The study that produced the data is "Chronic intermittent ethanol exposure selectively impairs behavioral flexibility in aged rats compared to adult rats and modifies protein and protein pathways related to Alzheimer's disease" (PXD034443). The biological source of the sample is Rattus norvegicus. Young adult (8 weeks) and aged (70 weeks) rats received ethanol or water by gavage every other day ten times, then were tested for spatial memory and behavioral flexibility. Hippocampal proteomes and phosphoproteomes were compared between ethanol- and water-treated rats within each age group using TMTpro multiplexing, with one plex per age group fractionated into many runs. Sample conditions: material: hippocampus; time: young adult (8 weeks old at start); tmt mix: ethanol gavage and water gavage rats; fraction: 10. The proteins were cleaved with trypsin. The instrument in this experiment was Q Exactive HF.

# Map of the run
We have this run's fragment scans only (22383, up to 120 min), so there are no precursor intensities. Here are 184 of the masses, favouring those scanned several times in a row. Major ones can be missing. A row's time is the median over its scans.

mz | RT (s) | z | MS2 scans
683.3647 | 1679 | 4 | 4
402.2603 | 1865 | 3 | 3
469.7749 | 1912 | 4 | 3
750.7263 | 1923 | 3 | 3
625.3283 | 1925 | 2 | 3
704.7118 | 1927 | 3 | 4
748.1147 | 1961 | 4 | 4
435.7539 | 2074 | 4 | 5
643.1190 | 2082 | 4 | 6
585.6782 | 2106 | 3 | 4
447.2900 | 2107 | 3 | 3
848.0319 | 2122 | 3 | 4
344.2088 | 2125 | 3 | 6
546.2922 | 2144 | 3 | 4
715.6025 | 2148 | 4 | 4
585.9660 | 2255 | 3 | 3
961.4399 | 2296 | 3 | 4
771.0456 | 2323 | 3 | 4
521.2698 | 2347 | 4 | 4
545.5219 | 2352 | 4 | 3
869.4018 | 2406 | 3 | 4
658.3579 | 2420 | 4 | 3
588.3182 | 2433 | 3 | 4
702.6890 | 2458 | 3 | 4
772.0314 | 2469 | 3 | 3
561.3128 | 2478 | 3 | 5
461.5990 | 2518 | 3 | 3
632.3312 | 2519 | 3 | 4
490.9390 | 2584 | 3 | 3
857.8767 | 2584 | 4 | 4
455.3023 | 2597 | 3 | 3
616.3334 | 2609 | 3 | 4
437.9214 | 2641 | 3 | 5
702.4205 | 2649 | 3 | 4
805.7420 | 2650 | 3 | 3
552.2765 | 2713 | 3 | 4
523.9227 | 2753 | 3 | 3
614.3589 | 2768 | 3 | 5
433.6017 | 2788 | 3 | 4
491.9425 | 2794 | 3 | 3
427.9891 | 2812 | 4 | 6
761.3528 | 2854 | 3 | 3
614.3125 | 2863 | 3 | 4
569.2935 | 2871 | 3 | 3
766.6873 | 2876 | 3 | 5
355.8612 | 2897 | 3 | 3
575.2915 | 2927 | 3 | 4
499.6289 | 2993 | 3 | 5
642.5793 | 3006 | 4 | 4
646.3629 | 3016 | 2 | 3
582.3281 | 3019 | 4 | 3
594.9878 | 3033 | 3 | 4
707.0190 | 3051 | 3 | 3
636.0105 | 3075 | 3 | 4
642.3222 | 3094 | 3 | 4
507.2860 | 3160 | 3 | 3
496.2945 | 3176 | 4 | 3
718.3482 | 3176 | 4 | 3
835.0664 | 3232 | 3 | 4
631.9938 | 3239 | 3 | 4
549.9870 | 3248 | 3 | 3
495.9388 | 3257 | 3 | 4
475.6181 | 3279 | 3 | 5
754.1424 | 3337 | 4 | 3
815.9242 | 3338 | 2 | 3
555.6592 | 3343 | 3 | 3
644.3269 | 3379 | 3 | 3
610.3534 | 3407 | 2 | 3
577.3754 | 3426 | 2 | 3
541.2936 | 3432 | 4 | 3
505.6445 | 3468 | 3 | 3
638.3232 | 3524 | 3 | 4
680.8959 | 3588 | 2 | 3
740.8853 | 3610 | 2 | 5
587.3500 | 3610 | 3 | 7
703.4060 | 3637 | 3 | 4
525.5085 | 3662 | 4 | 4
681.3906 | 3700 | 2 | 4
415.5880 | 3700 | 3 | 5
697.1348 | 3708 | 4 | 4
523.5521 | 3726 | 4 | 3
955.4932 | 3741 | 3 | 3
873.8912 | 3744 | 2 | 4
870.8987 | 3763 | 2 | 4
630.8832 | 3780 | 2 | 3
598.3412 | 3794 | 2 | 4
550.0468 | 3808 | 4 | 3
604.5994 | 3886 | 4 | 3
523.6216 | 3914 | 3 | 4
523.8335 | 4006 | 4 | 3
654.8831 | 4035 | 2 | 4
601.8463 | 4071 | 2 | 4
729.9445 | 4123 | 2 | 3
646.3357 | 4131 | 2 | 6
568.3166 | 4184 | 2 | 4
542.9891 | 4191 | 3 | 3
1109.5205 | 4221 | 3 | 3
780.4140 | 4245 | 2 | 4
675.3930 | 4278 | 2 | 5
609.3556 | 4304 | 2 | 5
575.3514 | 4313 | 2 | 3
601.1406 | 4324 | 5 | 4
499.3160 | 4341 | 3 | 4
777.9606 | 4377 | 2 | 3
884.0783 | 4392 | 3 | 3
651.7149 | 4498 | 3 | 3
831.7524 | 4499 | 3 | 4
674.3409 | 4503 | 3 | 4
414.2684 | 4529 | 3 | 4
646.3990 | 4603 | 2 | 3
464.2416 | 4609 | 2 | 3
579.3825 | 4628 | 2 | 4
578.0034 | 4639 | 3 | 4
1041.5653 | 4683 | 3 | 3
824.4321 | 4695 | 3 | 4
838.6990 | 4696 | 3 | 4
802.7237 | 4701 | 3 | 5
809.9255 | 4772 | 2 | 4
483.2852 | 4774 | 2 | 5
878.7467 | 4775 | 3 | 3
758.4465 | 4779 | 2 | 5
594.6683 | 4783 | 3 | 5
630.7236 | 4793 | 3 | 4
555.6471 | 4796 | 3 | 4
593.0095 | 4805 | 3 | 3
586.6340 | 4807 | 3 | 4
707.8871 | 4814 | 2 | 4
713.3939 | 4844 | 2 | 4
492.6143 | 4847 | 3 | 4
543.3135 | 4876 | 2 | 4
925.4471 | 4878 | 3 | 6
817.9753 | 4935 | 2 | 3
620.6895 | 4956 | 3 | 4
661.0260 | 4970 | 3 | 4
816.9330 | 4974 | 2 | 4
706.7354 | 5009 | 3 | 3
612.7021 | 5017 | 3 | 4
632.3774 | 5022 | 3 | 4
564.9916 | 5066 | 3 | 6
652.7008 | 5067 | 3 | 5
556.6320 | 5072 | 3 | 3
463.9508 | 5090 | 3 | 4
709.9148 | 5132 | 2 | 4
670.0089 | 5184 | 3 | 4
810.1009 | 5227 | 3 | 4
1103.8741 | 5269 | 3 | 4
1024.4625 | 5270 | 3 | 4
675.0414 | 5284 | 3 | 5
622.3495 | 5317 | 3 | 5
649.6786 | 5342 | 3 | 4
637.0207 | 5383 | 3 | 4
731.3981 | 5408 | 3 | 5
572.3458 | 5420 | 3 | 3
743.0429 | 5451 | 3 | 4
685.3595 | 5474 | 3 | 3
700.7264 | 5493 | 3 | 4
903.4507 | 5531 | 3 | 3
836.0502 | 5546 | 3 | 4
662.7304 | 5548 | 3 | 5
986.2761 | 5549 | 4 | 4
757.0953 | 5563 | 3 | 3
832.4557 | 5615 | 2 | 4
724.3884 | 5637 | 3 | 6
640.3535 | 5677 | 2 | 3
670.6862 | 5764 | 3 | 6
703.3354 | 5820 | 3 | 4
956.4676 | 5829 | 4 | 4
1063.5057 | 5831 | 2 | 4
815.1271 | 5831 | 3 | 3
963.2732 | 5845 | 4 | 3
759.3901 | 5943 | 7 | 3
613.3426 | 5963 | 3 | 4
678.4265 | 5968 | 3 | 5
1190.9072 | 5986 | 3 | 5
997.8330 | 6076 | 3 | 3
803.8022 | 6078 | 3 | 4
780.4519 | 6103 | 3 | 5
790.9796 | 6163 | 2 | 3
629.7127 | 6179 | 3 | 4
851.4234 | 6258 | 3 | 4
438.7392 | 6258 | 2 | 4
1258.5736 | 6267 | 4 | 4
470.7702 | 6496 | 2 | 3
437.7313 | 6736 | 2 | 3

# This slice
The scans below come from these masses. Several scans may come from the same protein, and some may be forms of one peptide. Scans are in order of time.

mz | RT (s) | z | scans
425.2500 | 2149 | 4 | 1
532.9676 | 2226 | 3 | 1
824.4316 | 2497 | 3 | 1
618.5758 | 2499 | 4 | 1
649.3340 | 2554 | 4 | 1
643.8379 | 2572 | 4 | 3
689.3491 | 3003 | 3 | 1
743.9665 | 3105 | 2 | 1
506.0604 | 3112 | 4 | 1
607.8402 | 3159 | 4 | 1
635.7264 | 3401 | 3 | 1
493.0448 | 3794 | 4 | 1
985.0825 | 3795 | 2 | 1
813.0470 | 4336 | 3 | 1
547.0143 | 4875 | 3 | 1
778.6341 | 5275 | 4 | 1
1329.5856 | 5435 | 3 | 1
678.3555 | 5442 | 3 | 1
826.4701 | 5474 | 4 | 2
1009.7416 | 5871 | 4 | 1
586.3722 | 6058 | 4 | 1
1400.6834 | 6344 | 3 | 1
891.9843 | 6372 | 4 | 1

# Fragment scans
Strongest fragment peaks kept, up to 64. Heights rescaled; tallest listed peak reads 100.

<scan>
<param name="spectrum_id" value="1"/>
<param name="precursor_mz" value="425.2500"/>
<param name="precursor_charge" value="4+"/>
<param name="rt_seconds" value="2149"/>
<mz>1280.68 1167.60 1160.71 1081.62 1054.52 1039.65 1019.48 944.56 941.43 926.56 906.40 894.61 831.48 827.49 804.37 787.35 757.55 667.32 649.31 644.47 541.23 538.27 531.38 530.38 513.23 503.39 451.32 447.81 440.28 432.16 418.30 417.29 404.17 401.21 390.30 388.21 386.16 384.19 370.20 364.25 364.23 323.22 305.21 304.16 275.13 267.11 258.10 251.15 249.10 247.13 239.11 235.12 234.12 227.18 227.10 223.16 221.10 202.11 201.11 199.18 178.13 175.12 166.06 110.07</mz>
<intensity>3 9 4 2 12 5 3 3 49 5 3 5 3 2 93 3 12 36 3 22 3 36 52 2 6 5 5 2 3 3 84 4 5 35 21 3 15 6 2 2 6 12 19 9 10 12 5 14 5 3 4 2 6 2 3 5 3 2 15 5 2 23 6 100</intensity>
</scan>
Annotated peaks:
175.12: y1
304.16: y2
401.21: y3
201.11: y3^2
538.27: y4
667.32: y5
804.37: y6
941.43: y7
1054.52: y8
1167.60: y9
1280.68: y10
418.30: b1
531.38: b2
644.47: b3
757.55: b4
894.61: b5
447.81: b5^2
1160.71: b7
384.19: y3-NH3
649.31: y5-H2O
787.35: y6-NH3
390.30: a1
503.39: a2
199.18: internal IL-CO
223.16: internal LH-CO
227.10: internal PE
227.18: internal IL
235.12: internal HP
239.11: internal HE-CO
247.13: internal HH-CO
249.10: internal HE-H2O
251.15: internal LH
267.11: internal HE
275.13: internal HH
364.23: internal LLH
386.16: internal HHE-H2O
388.21: internal LHH
404.17: internal HHE
541.23: internal HHEH
110.07: imm H
305.21: tag ion
Call: [+304.2071]-LILLHHEHPER 99%

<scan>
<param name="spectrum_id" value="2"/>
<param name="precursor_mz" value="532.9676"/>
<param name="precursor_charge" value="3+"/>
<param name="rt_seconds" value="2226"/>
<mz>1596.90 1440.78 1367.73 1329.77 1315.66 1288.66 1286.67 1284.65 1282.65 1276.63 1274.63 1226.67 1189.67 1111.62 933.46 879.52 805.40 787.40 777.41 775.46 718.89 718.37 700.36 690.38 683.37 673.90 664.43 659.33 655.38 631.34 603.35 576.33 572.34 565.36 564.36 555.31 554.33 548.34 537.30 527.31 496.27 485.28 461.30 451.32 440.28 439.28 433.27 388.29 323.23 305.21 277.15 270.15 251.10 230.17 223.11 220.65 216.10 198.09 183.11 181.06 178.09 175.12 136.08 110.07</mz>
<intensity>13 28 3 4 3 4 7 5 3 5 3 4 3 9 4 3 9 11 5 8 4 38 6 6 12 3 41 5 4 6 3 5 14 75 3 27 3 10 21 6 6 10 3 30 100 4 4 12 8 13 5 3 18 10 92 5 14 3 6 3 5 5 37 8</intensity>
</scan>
Annotated peaks:
451.32: y1
565.36: y2
664.43: y3
879.52: y5
555.31: b2
718.37: b3
805.40: b4
933.46: b5
548.34: y2-NH3
775.46: y4-NH3
537.30: b2-H2O
700.36: b3-H2O
787.40: b4-H2O
527.31: a2
690.38: a3
777.41: a4
1596.90: p
136.08: imm Y
305.21: tag ion
Call: [+304.2071]-SYYSQVNK[+304.2071] 99%

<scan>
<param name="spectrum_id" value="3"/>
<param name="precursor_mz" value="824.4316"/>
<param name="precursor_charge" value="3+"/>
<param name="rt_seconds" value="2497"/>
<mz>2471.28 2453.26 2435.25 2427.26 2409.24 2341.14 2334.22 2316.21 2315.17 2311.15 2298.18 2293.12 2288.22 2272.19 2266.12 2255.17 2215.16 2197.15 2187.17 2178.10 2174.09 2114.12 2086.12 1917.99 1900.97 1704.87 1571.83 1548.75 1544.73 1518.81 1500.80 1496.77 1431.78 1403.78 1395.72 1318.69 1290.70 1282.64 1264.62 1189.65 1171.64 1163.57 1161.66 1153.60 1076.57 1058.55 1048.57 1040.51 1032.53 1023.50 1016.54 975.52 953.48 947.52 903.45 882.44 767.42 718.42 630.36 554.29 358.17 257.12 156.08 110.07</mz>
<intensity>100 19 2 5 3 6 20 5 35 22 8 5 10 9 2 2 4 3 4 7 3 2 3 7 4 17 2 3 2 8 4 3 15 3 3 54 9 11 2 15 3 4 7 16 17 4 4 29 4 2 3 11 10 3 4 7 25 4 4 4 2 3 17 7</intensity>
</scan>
Annotated peaks:
156.08: y1
257.12: y2
358.17: y3
554.29: y5
767.42: y7
882.44: y8
953.48: y9
1040.51: y10
1153.60: y11
1282.64: y12
1395.72: y13
1496.77: y14
718.42: b3
975.52: b6
1076.57: b7
1189.65: b8
1318.69: b9
1431.78: b10
1518.81: b11
1704.87: b13
1917.99: b15
2114.12: b17
2215.16: b18
2316.21: b19
1264.62: y12-H2O
1058.55: b7-H2O
1171.64: b8-H2O
1500.80: b11-H2O
1571.83: b12-H2O
1900.97: b15-NH3
2197.15: b18-H2O
947.52: a6
1048.57: a7
1161.66: a8
1290.70: a9
1403.78: a10
2086.12: a17
2187.17: a18
2288.22: a19
2471.28: p
110.07: imm H
Call: [+304.2071]-RQEGAETLELSADGRPVTTH 99%

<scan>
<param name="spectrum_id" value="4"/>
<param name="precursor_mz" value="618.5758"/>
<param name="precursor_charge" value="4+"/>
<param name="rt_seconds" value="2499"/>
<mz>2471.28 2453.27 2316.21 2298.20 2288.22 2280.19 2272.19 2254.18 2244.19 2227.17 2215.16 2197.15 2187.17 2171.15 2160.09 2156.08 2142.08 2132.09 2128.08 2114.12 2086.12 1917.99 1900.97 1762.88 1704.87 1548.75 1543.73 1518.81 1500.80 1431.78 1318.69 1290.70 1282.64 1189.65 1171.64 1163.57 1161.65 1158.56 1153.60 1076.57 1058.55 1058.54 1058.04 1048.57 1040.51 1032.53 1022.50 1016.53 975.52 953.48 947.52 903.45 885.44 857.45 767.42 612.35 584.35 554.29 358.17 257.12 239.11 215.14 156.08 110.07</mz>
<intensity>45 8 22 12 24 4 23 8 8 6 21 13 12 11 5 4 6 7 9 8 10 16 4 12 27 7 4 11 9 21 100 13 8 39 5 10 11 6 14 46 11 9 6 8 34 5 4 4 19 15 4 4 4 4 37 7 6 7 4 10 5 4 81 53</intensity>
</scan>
The same neutral mass as scan 3, at another charge and at about the same time. The peaks in common include that scan's y2, y3, y5, y7, y9, y10, y11 and y12.
Annotated peaks:
156.08: y1
257.12: y2
358.17: y3
554.29: y5
767.42: y7
953.48: y9
1040.51: y10
1153.60: y11
1282.64: y12
975.52: b6
1076.57: b7
1189.65: b8
1318.69: b9
1431.78: b10
1518.81: b11
1704.87: b13
1917.99: b15
2114.12: b17
2215.16: b18
2316.21: b19
239.11: y2-H2O
1022.50: y10-H2O
1058.55: b7-H2O
1171.64: b8-H2O
1500.80: b11-H2O
1900.97: b15-NH3
2197.15: b18-H2O
2298.20: b19-H2O
947.52: a6
1048.57: a7
1161.65: a8
1290.70: a9
2086.12: a17
2187.17: a18
2288.22: a19
2471.28: p
215.14: internal TL
110.07: imm H
Call: [+304.2071]-RQEGAETLELSADGRPVTTH 99%

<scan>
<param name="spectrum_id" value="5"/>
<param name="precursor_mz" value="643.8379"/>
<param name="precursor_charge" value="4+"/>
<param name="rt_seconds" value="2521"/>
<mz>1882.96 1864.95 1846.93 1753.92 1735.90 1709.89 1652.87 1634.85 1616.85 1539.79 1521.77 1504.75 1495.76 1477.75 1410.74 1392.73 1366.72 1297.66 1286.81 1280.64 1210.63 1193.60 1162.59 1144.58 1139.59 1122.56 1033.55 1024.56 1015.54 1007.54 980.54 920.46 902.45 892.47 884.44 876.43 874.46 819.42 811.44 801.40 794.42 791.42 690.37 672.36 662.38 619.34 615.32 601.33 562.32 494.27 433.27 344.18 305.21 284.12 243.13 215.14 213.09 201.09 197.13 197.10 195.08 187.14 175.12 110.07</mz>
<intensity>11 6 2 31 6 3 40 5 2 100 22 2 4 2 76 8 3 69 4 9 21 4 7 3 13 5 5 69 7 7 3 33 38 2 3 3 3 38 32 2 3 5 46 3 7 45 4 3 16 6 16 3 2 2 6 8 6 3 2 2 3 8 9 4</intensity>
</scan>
Annotated peaks:
175.12: y1
615.32: y5
811.44: y7
1024.56: y9
1139.59: y10
1210.63: y11
1297.66: y12
1410.74: y13
1539.79: y14
1652.87: y15
1753.92: y16
1882.96: y17
433.27: b1
562.32: b2
619.34: b3
690.37: b4
819.42: b5
920.46: b6
1033.55: b7
1162.59: b8
794.42: y7-NH3
1007.54: y9-NH3
1122.56: y10-NH3
1193.60: y11-NH3
1280.64: y12-NH3
1392.73: y13-H2O
1521.77: y14-H2O
1634.85: y15-H2O
1735.90: y16-H2O
1864.95: y17-H2O
601.33: b3-H2O
672.36: b4-H2O
801.40: b5-H2O
902.45: b6-H2O
1015.54: b7-H2O
1144.58: b8-H2O
662.38: a4
791.42: a5
892.47: a6
187.14: internal TL-CO
197.13: internal PV
201.09: internal AE
215.14: internal TL
243.13: internal LE
344.18: internal ETL
110.07: imm H
305.21: tag ion
Call: [+304.2071]-QEGAETLELSADGRPVTTHTR 99%

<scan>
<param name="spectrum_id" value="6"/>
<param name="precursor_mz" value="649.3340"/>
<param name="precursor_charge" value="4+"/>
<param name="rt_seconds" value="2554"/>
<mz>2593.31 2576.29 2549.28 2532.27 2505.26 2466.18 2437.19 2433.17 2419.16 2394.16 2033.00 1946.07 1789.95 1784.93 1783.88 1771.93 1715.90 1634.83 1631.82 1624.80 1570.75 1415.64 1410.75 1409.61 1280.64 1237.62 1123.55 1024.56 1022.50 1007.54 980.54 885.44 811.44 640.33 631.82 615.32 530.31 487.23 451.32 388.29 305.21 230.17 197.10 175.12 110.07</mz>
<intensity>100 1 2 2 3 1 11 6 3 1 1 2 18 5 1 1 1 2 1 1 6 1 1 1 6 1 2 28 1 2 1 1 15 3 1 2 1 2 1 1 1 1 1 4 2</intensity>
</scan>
Annotated peaks:
175.12: y1
615.32: y5
811.44: y7
1024.56: y9
1410.75: y13
2033.00: y19
1570.75: b12
1783.88: b14
1007.54: y9-NH3
640.33: y12-H2O^2
1280.64: b9-NH3
110.07: imm H
305.21: tag ion
Call: [+304.2071]-QEGAETLELSADGRPVTTHTR + a sodium ion in place of a proton (+21.982 Da) (site open) 40%

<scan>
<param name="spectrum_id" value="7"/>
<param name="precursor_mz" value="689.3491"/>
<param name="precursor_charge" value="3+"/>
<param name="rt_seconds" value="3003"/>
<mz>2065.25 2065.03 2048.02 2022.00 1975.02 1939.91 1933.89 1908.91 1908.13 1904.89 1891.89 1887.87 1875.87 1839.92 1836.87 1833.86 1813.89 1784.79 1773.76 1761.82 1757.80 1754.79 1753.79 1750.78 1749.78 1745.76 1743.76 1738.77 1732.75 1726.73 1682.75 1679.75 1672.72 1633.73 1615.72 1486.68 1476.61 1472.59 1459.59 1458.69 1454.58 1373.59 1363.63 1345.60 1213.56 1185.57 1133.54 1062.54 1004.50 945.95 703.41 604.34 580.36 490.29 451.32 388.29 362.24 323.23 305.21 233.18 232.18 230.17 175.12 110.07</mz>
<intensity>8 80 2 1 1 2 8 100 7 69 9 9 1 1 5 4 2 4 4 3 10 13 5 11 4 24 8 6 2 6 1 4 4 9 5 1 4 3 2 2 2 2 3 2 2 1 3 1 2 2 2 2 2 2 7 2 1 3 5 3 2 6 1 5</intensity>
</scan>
Annotated peaks:
451.32: y1
580.36: y2
1004.50: y5
1133.54: y6
1363.63: y8
362.24: b1
490.29: b2
604.34: b3
703.41: b4
1062.54: b7
1213.56: b8
1373.59: b9
1486.68: b10
1615.72: b11
1185.57: a8
1345.60: a9
1458.69: a10
305.21: tag ion
Call: [+304.2071]-GQNVTEEEC[+57.0215]LEK[+304.2071] and a sodium ion in place of a proton (+21.982 Da), position not fixed by the fragments 40%

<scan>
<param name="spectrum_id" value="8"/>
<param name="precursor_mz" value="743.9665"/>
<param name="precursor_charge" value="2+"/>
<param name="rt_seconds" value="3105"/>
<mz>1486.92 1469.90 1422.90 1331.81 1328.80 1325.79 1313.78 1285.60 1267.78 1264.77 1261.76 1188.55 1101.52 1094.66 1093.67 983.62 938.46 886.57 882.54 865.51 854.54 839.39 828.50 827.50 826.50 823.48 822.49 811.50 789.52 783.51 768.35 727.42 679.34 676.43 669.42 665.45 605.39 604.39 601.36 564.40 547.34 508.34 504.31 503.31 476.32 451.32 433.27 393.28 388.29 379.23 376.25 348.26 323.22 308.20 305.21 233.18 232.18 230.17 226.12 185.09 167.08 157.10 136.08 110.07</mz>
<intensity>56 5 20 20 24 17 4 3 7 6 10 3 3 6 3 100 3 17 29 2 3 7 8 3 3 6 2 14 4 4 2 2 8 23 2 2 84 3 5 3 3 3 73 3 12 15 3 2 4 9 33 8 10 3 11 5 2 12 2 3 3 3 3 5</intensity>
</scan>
Annotated peaks:
451.32: y1
508.34: y2
605.39: y3
676.43: y4
789.52: y5
886.57: y6
983.62: y7
376.25: b1
504.31: b2
601.36: b3
811.50: b5
882.54: b6
1094.66: y8-NH3
865.51: b6-NH3
348.26: a1
476.32: a2
783.51: a5
854.54: a6
1486.92: p
226.12: internal QP
308.20: internal PPL
379.23: internal PPLA
305.21: tag ion
Call: [+304.2071]-AQPPLAPGK[+304.2071] 99%

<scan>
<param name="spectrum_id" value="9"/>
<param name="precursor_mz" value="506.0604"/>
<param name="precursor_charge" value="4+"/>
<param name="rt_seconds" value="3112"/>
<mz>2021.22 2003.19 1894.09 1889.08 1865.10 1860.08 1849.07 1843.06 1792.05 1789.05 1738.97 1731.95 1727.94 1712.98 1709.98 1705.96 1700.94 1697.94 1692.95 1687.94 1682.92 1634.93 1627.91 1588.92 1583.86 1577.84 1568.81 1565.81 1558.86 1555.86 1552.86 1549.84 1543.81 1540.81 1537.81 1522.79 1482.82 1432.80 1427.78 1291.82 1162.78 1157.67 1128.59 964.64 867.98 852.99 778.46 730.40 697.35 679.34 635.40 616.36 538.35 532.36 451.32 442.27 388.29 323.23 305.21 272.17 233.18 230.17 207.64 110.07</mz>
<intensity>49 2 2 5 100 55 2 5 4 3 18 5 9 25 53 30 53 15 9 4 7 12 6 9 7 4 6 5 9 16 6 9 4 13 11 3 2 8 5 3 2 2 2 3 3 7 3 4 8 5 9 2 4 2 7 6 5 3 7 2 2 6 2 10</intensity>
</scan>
Annotated peaks: no assignments
Call: no confident match

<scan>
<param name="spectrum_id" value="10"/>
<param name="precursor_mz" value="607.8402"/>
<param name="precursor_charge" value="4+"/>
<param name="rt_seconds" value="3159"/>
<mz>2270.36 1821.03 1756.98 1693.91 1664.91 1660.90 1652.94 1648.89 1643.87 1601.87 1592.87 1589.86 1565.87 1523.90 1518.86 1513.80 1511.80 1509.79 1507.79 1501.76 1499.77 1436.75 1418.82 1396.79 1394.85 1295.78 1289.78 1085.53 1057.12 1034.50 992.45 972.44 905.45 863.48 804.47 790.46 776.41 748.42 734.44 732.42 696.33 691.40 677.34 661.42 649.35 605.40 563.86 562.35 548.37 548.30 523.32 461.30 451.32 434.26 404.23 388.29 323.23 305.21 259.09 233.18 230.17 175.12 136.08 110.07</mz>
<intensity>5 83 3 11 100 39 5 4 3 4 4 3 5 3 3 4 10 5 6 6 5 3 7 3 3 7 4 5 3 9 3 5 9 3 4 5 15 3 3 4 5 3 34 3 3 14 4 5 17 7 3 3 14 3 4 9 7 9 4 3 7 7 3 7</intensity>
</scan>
Annotated peaks:
451.32: y1
548.37: y2
605.40: y3
734.44: y4
863.48: y5
1295.78: y6
1394.85: y7
1523.90: y8
1652.94: y9
434.26: b1
548.30: b2
677.34: b3
776.41: b4
905.45: b5
1034.50: b6
1565.87: b8
649.35: a3
748.42: a4
661.42: internal EVK[+304.2071]
691.40: internal K[+304.2071]EE
790.46: internal EEVK[+304.2071]
305.21: tag ion
Call: [+304.2071]-ENEVEEVK[+304.2071]EEGPK[+304.2071] 99%
Likely co-fragmented peptide: [+304.2071]-K[+304.2071]IFEYETQR, charge 3, m/z 608.02; its peaks: y1 175.12, y3 404.23, y5 696.33, y7 972.44, y8 1085.53, b5 1289.78, b6 1418.82

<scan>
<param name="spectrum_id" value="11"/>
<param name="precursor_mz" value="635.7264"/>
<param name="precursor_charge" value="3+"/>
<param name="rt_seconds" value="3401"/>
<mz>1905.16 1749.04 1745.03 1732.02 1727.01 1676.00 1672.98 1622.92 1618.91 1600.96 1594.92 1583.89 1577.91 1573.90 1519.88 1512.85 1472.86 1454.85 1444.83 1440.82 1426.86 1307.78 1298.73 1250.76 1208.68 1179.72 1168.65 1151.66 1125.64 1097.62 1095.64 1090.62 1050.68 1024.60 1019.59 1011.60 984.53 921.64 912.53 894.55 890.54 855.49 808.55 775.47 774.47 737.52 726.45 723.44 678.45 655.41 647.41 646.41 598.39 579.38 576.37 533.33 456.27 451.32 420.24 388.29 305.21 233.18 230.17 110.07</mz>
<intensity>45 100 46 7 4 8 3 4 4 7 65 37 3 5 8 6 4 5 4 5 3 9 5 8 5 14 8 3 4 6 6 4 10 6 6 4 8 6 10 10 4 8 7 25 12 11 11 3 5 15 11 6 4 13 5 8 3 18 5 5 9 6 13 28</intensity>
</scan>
Annotated peaks:
451.32: y1
598.39: y2
655.41: y3
726.45: y4
855.49: y5
984.53: y6
1097.62: y7
1168.65: y8
737.52: b1
808.55: b2
921.64: b3
1050.68: b4
1179.72: b5
1250.76: b6
1307.78: b7
1454.85: b8
1426.86: a8
1905.16: p
305.21: tag ion
Call: [+304.2071]-K[+304.2071]ALEEAGFK[+304.2071] 99%

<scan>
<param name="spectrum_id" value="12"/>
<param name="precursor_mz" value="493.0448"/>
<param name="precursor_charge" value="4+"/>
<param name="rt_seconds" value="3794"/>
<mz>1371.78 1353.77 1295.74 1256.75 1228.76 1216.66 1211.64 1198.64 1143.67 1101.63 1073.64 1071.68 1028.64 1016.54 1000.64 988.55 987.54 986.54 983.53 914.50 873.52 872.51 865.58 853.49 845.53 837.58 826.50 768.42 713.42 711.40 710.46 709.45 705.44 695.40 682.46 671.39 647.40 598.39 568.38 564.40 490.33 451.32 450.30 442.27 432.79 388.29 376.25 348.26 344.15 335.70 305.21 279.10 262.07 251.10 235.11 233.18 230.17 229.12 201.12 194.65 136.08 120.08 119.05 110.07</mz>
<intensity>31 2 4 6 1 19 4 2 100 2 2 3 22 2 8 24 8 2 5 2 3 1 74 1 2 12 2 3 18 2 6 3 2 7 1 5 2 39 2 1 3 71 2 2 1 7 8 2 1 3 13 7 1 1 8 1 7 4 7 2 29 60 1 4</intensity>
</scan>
Annotated peaks:
451.32: y1
598.39: y2
713.42: y3
826.50: y4
376.25: b1
865.58: b3
1028.64: b4
1143.67: b5
1256.75: b6
1371.78: b7
695.40: y3-H2O
1353.77: b7-H2O
348.26: a1
837.58: a3
1000.64: a4
1228.76: a6
201.12: internal DL-CO
229.12: internal DL
251.10: internal YD-CO
279.10: internal YD
344.15: internal DLD
490.33: internal GK[+304.2071]
711.40: internal K[+304.2071]YD
768.42: internal GK[+304.2071]YD
120.08: imm F
136.08: imm Y
305.21: tag ion
Call: [+304.2071]-AGK[+304.2071]YDLDFK[+304.2071] 99%

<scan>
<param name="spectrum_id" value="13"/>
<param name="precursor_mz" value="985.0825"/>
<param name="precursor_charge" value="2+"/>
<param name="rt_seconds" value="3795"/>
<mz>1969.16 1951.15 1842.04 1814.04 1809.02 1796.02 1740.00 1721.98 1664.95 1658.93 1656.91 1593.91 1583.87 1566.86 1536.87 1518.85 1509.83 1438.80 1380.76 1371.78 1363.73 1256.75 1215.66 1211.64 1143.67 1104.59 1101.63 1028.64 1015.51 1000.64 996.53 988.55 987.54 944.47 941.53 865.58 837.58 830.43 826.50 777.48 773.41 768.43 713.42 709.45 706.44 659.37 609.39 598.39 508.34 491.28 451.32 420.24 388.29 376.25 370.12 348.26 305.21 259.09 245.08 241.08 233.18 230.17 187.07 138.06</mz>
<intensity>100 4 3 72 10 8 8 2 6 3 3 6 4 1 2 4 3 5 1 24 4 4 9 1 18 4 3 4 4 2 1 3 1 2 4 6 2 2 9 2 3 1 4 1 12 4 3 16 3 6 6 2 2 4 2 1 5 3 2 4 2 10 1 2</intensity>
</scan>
The same neutral mass as scan 12, in a different charge state and at about the same time. Shared peaks include scan 12's b4, b5, b6, b7, y1, y2, y3 and y4.
Annotated peaks:
451.32: y1
598.39: y2
713.42: y3
826.50: y4
941.53: y5
1104.59: y6
1593.91: y8
376.25: b1
865.58: b3
1028.64: b4
1143.67: b5
1256.75: b6
1371.78: b7
1518.85: b8
348.26: a1
837.58: a3
1000.64: a4
1969.16: p
768.43: internal GK[+304.2071]YD
305.21: tag ion
Call: [+304.2071]-AGK[+304.2071]YDLDFK[+304.2071] 99%

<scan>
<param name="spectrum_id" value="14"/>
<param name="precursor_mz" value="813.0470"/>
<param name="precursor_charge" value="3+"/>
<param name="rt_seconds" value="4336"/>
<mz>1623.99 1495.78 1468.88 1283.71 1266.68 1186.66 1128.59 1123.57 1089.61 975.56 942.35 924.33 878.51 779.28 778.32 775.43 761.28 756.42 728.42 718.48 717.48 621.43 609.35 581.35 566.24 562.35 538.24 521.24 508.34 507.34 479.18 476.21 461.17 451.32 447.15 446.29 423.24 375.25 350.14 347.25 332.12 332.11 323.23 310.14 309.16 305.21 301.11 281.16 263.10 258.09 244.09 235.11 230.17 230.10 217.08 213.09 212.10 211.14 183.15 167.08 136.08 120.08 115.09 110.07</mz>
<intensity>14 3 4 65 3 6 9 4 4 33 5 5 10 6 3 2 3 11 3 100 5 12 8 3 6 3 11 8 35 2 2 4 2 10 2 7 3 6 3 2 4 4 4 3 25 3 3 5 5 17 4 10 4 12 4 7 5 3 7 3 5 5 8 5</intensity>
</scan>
Annotated peaks:
451.32: y1
508.34: y2
621.43: y3
718.48: y4
878.51: y5
975.56: y6
1089.61: y7
1186.66: y8
1283.71: y9
1495.78: y11
263.10: b2
350.14: b3
479.18: b4
779.28: b7
942.35: b8
1266.68: y9-NH3
332.12: b3-H2O
461.17: b4-H2O
761.28: b7-H2O
924.33: b8-H2O
235.11: a2
183.15: internal PL-CO
211.14: internal PL
212.10: internal PN
213.09: internal PD
217.08: internal SE
230.10: internal PC[+57.0215]-CO
244.09: internal DQ
258.09: internal PC[+57.0215]
301.11: internal DQG
309.16: internal PPN
310.14: internal PDP
332.11: internal SED
521.24: internal PDPPN
566.24: internal PPNPC[+57.0215]
120.08: imm F
136.08: imm Y
305.21: tag ion
Call: DFSEDQGYPDPPNPC[+57.0215]PLGK[+304.2071] 99%

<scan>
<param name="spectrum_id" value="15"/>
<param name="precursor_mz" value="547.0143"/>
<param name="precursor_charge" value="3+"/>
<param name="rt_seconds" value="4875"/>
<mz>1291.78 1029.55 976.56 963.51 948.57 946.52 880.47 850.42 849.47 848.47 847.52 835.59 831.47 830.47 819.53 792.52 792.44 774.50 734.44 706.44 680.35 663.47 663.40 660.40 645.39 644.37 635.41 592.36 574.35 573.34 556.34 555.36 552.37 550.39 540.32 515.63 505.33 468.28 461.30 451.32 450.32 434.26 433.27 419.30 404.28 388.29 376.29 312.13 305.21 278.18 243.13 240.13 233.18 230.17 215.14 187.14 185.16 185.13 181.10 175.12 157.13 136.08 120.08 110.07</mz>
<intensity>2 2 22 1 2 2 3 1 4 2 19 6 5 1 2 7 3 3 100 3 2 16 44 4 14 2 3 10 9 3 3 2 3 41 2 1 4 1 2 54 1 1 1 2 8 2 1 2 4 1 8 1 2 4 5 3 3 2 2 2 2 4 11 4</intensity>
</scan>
Annotated peaks:
451.32: y1
550.39: y2
663.47: y3
792.52: y4
404.28: b1
505.33: b2
592.36: b3
663.40: b4
734.44: b5
847.52: b6
976.56: b7
774.50: y4-H2O
574.35: b3-H2O
645.39: b4-H2O
376.29: a1
635.41: a4
706.44: a5
819.53: a6
948.57: a7
157.13: internal AL-CO
185.13: internal AL
215.14: internal LE-CO
243.13: internal LE
305.21: tag ion
Call: [+304.2071]-VTSAALELVK[+304.2071] 99%

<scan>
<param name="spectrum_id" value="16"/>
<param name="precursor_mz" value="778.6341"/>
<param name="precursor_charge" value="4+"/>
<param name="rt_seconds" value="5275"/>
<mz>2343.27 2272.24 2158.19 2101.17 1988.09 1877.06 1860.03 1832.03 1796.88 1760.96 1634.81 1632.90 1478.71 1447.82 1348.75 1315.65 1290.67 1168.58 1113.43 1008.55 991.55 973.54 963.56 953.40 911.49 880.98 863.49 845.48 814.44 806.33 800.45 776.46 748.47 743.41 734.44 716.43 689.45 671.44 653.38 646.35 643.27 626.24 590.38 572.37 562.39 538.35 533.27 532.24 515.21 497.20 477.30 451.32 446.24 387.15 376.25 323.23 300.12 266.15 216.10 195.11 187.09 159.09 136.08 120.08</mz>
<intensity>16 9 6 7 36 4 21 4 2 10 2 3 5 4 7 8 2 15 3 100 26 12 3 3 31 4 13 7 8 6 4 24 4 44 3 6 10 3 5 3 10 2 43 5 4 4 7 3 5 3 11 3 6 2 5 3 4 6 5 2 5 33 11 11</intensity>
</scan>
Annotated peaks:
446.24: y4
533.27: y5
646.35: y6
743.41: y7
814.44: y8
911.49: y9
1008.55: y10
1168.58: y11
1315.65: y12
1478.71: y13
376.25: b1
477.30: b2
590.38: b3
776.46: b4
863.49: b5
991.55: b6
1290.67: b9
1796.88: b13
572.37: b3-H2O
845.48: b5-H2O
973.54: b6-H2O
562.39: a3
748.47: a4
963.56: a6
195.11: internal PP
216.10: internal SQ
266.15: internal PPA
300.12: internal PSD
387.15: internal PSDS
515.21: internal PSDSQ
643.27: internal PSDSQQ
120.08: imm F
136.08: imm Y
159.09: imm W
Call: [+304.2071]-ATLWSQPSDSQQYFC[+57.0215]PPAPLSPSSR 99%

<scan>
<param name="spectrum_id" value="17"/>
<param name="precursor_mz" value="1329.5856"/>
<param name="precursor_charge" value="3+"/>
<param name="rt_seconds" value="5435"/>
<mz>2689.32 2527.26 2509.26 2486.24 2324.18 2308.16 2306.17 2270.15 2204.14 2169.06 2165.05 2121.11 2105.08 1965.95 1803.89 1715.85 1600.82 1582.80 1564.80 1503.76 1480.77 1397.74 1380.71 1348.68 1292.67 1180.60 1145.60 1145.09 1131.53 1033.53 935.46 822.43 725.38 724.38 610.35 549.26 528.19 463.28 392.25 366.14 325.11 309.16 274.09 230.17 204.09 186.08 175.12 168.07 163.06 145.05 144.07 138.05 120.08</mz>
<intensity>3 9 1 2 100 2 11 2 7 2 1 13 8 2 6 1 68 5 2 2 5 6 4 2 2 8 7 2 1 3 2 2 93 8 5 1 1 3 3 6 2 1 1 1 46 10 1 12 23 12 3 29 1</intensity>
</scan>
Annotated peaks: no assignments
Call: unknown

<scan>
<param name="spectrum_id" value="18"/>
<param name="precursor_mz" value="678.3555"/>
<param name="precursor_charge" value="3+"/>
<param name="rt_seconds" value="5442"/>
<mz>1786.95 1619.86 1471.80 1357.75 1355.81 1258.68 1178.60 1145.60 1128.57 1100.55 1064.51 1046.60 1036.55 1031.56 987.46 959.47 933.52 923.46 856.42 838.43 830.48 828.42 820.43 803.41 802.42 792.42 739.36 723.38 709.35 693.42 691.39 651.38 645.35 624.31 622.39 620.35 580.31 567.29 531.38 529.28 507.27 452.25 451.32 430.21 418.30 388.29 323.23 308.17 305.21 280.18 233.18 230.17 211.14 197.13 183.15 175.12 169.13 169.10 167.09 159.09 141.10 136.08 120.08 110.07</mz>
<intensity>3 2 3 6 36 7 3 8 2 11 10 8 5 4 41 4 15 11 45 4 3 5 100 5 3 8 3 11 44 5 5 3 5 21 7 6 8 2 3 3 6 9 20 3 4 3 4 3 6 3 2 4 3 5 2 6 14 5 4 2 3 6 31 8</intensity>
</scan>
Annotated peaks:
175.12: y1
567.29: y5
624.31: y6
723.38: y7
820.43: y8
933.52: y9
1046.60: y10
452.25: b1
580.31: b2
709.35: b3
856.42: b4
987.46: b5
1100.55: b6
802.42: y8-H2O
803.41: y8-NH3
645.35: b3-CH4SO
792.42: b4-CH4SO
923.46: b5-CH4SO
1036.55: b6-CH4SO
828.42: a4
959.47: a5
169.13: internal PV-CO
183.15: internal LP-CO
197.13: internal PV
211.14: internal LP
120.08: imm F
305.21: tag ion
Call: [+304.2071]-M[+15.9949]QEFMILPVGASSFR 99%

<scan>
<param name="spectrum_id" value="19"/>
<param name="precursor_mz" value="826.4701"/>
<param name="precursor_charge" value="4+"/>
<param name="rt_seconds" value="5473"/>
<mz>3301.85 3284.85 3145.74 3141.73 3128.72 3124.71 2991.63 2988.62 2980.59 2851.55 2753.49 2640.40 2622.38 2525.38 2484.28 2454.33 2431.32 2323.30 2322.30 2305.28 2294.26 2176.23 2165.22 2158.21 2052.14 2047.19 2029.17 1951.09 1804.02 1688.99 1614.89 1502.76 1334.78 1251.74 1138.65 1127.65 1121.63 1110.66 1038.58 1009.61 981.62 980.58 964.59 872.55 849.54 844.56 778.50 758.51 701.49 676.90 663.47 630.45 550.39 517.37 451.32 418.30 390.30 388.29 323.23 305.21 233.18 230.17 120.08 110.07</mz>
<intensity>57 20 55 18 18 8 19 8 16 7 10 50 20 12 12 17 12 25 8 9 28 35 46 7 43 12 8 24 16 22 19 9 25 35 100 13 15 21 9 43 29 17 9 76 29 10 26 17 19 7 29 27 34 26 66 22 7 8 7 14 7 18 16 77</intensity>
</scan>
Annotated peaks:
451.32: y1
550.39: y2
663.47: y3
778.50: y4
849.54: y5
980.58: y6
1127.65: y7
1688.99: y9
1804.02: y10
1951.09: y11
2052.14: y12
2165.22: y13
2294.26: y14
2431.32: y15
418.30: b1
517.37: b2
630.45: b3
701.49: b4
758.51: b5
872.55: b6
1009.61: b7
1138.65: b8
1251.74: b9
676.90: b10^2
1614.89: b12
2047.19: b13
2176.23: b14
2323.30: b15
2454.33: b16
2525.38: b17
2640.40: b18
2753.49: b19
1121.63: b8-NH3
1334.78: b10-H2O
2029.17: b13-H2O
2158.21: b14-H2O
2305.28: b15-H2O
2622.38: b18-H2O
390.30: a1
844.56: a6
981.62: a7
1110.66: a8
110.07: imm H
120.08: imm F
305.21: tag ion
Call: [+304.2071]-IVIAGNHELTFDK[+304.2071]EFMADLVK[+304.2071] 99%

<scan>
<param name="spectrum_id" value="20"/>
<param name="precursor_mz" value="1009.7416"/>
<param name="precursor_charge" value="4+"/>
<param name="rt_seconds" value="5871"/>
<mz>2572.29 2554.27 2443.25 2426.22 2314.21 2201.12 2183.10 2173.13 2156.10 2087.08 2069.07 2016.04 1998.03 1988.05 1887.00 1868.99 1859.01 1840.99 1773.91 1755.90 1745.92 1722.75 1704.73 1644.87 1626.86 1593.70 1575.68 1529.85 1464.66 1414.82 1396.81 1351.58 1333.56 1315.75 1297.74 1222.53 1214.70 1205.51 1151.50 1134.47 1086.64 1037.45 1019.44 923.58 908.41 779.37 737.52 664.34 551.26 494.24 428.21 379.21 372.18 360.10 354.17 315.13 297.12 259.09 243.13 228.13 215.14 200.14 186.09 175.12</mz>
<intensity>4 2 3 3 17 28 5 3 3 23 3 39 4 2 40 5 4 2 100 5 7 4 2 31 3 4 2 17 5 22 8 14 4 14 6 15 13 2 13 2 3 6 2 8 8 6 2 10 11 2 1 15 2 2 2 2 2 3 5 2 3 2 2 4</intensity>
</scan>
Annotated peaks:
175.12: y1
379.21: y3
494.24: y4
551.26: y5
664.34: y6
779.37: y7
908.41: y8
1037.45: y9
1151.50: y10
1222.53: y11
1351.58: y12
1464.66: y13
1593.70: y14
1722.75: y15
737.52: b1
923.58: b3
1086.64: b4
1214.70: b5
1315.75: b6
1414.82: b7
1529.85: b8
1644.87: b9
1773.91: b10
1887.00: b11
2016.04: b12
2087.08: b13
2201.12: b14
2314.21: b15
2443.25: b16
2572.29: b17
1019.44: y9-H2O
1134.47: y10-NH3
1205.51: y11-NH3
1333.56: y12-H2O
1575.68: y14-H2O
1704.73: y15-H2O
1297.74: b6-H2O
1396.81: b7-H2O
1626.86: b9-H2O
1755.90: b10-H2O
1868.99: b11-H2O
1998.03: b12-H2O
2069.07: b13-H2O
2183.10: b14-H2O
2426.22: b16-NH3
2554.27: b17-H2O
1745.92: a10
1859.01: a11
1988.05: a12
2173.13: a14
186.09: internal AN
200.14: internal NI-CO
215.14: internal EI-CO
228.13: internal NI
243.13: internal EI
259.09: internal EE
297.12: internal EAN-H2O
315.13: internal EAN
354.17: internal EIE-H2O
360.10: internal DDE
372.18: internal EIE
428.21: internal IEAN
Call: [+304.2071]-K[+304.2071]ADYQTVDDEIEANIEEIEANEEDIGDGFR 99%

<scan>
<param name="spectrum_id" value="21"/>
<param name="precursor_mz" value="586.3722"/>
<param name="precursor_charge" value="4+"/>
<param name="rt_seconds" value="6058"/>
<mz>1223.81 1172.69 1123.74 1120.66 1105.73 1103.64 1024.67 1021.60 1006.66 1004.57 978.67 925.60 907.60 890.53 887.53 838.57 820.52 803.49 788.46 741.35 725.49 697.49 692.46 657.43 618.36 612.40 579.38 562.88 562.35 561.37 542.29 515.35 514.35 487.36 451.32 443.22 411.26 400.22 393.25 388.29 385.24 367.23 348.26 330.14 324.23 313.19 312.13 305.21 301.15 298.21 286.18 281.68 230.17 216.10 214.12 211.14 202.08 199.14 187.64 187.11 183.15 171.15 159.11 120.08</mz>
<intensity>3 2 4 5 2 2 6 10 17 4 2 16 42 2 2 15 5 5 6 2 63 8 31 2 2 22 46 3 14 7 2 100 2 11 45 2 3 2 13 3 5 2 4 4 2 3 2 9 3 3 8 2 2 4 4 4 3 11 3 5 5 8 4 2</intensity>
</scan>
Annotated peaks:
451.32: y1
579.38: y2
692.46: y3
820.52: y4
1021.60: y6
1120.66: y7
515.35: b2
612.40: b3
725.49: b4
838.57: b5
925.60: b6
1024.67: b7
1123.74: b8
561.37: y2-H2O
562.35: y2-NH3
281.68: y2-NH3^2
803.49: y4-NH3
890.53: y5-NH3
1004.57: y6-NH3
1103.64: y7-NH3
907.60: b6-H2O
1006.66: b7-H2O
1105.73: b8-H2O
487.36: a2
697.49: a4
159.11: internal SV-CO
171.15: internal VV-CO
183.15: internal IP-CO
187.11: internal SV
199.14: internal VV
202.08: internal NS
211.14: internal IP
214.12: internal VN
216.10: internal SQ
286.18: internal SVV
298.21: internal VVV
301.15: internal VNS
312.13: internal NSQ-H2O
313.19: internal VVN
324.23: internal IPL
330.14: internal NSQ
385.24: internal SVVV
400.22: internal VVNS
411.26: internal PLLS
443.22: internal NSQL
305.21: tag ion
Call: [+304.2071]-PIPLLSVVVVNSQLQK[+304.2071] 99%

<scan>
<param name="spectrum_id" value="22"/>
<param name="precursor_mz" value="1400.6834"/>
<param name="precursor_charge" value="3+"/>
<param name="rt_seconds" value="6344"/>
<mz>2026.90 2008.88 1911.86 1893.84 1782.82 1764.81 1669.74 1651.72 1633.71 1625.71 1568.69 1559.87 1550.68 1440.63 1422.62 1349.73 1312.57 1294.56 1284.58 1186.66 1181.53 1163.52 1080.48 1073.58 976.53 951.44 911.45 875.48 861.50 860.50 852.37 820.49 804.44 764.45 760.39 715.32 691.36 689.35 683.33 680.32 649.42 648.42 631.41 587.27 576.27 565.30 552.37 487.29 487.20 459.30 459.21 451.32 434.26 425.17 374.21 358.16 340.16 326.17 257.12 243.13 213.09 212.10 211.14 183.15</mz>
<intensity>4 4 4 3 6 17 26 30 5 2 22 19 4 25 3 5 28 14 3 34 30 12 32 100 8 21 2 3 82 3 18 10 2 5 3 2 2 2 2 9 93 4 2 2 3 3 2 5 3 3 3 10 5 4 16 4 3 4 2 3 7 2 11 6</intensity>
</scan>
Annotated peaks:
451.32: y1
552.37: y2
649.42: y3
764.45: y4
861.50: y5
976.53: y6
1073.58: y7
1186.66: y8
1349.73: y9
1559.87: y11
434.26: b1
565.30: b2
680.32: b3
852.37: b5
951.44: b6
1080.48: b7
1181.53: b8
1312.57: b9
1440.63: b10
1568.69: b11
1669.74: b12
1782.82: b13
1911.86: b14
2026.90: b15
631.41: y3-H2O
1163.52: b8-H2O
1294.56: b9-H2O
1422.62: b10-H2O
1550.68: b11-H2O
1651.72: b12-H2O
1764.81: b13-H2O
1893.84: b14-H2O
2008.88: b15-H2O
1284.58: a9
183.15: internal PL-CO
211.14: internal PL
213.09: internal DP
243.13: internal IE
257.12: internal QQ
326.17: internal DPL
358.16: internal IED
374.21: internal PLY
425.17: internal PDPD
459.21: internal TIED
487.20: internal EDLE
487.29: internal PLYL
Call: [+304.2071]-EMDGDVETMQQTIEDLEVASDPLYLPDPDPTK[+304.2071] 99%

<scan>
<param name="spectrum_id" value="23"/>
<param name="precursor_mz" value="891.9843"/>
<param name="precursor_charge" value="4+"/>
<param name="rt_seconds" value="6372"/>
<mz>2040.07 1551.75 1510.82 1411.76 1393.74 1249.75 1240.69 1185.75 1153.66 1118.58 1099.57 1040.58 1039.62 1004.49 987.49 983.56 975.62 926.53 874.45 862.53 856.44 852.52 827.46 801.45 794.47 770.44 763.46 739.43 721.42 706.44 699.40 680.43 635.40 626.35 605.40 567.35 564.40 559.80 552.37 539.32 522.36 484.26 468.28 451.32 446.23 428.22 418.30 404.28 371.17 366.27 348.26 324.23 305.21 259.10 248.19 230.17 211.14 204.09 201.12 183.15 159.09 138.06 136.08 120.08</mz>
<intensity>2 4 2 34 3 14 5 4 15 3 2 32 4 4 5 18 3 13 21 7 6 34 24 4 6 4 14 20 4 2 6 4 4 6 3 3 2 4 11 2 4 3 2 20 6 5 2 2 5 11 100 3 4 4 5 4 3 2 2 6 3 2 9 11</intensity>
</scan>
Annotated peaks:
451.32: y1
552.37: y2
699.40: y3
770.44: y4
827.46: y5
926.53: y6
1039.62: y7
1249.75: y9
468.28: b1
539.32: b2
626.35: b3
739.43: b4
852.52: b5
983.56: b6
1040.58: b7
1153.66: b8
1240.69: b9
1411.76: b11
1510.82: b12
635.40: y3-CH4SO
706.44: y4-CH4SO
763.46: y5-CH4SO
862.53: y6-CH4SO
975.62: y7-CH4SO
1185.75: y9-CH4SO
721.42: b4-H2O
1393.74: b11-H2O
183.15: internal PI-CO
201.12: internal SI
211.14: internal PI
259.10: internal SNG
324.23: internal PII
371.17: internal C[+57.0215]PI
484.26: internal C[+57.0215]PII
136.08: imm Y
305.21: tag ion
Call: [+304.2071]-YASILMGISNGVGTLSGMVC[+57.0215]PIIVGAM[+15.9949]TK[+304.2071] 90% / [+304.2071]-YASILMGISNGVGTLSGMVC[+57.0215]PLIVGAM[+15.9949]TK[+304.2071] 10%

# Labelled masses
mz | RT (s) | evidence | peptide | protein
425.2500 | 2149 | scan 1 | [+304.2071]-LILLHHEHPER | Arid1b
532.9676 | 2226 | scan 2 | [+304.2071]-SYYSQVNK[+304.2071] | Scai
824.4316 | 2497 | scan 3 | [+304.2071]-RQEGAETLELSADGRPVTTH | Slc17a7
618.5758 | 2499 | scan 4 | [+304.2071]-RQEGAETLELSADGRPVTTH | Slc17a7
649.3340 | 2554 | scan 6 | [+304.2071]-QEGAETLELSADGRPVTTHTR with a sodium ion in place of a proton (+21.982 Da); the site is not settled (only a guess) | Slc17a7, if the peptide is right
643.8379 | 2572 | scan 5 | [+304.2071]-QEGAETLELSADGRPVTTHTR | Slc17a7
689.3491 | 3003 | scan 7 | [+304.2071]-GQNVTEEEC[+57.0215]LEK[+304.2071] + a sodium ion in place of a proton (+21.982 Da) (site open) (only a guess) | GLTP, if the peptide is right
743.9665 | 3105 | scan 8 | [+304.2071]-AQPPLAPGK[+304.2071] | Arid1b
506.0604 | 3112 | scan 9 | not assigned | -
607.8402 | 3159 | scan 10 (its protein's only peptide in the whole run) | [+304.2071]-ENEVEEVK[+304.2071]EEGPK[+304.2071] | Serbp1 (rests on one peptide)
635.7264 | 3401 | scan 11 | [+304.2071]-K[+304.2071]ALEEAGFK[+304.2071] | Capn2
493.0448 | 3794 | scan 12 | [+304.2071]-AGK[+304.2071]YDLDFK[+304.2071] | Eno1
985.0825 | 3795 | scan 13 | [+304.2071]-AGK[+304.2071]YDLDFK[+304.2071] | Eno1
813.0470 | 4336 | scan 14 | DFSEDQGYPDPPNPC[+57.0215]PLGK[+304.2071] | Scg5
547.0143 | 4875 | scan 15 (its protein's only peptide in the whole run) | [+304.2071]-VTSAALELVK[+304.2071] | Pltp (rests on one peptide)
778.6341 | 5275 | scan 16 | [+304.2071]-ATLWSQPSDSQQYFC[+57.0215]PPAPLSPSSR | Septin4
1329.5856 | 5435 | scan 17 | not assigned | -
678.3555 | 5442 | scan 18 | [+304.2071]-M[+15.9949]QEFMILPVGASSFR | Eno1
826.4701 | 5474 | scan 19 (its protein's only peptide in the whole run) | [+304.2071]-IVIAGNHELTFDK[+304.2071]EFMADLVK[+304.2071] | Mpped2 (rests on one peptide)
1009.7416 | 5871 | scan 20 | [+304.2071]-K[+304.2071]ADYQTVDDEIEANIEEIEANEEDIGDGFR | Capn2
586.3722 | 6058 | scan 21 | [+304.2071]-PIPLLSVVVVNSQLQK[+304.2071] | Them4
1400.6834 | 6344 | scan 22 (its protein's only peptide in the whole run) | [+304.2071]-EMDGDVETMQQTIEDLEVASDPLYLPDPDPTK[+304.2071] | Appl1 (rests on one peptide)
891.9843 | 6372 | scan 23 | [+304.2071]-YASILMGISNGVGTLSGMVC[+57.0215]PIIVGAM[+15.9949]TK[+304.2071] | Slc17a7 (or a close relative)

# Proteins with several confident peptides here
- Scans 1 and 8: 2 peptides of AT-rich interaction domain 1B (Arid1b, A0ABK0M6J6). These scans cover residues 716-724 and 2104-2114 of its 2375 residues.
- Scans 3, 4, 5 and 23: 3 peptides of Vesicular glutamate transporter 1 (Slc17a7, Q62634). These scans cover residues 26-47 and 433-461 of its 560 residues. 1 of the peptides could also come from a close relative. Scan 6 may belong here too.
- Scans 11 and 20: 2 peptides of Calpain-2 catalytic subunit (Capn2, Q07009). These scans cover residues 506-535 and 629-637 of its 700 residues.
- Scans 12, 13 and 18: 2 peptides of Alpha-enolase (Eno1, P04764). These scans cover residues 165-179 and 254-262 of its 434 residues.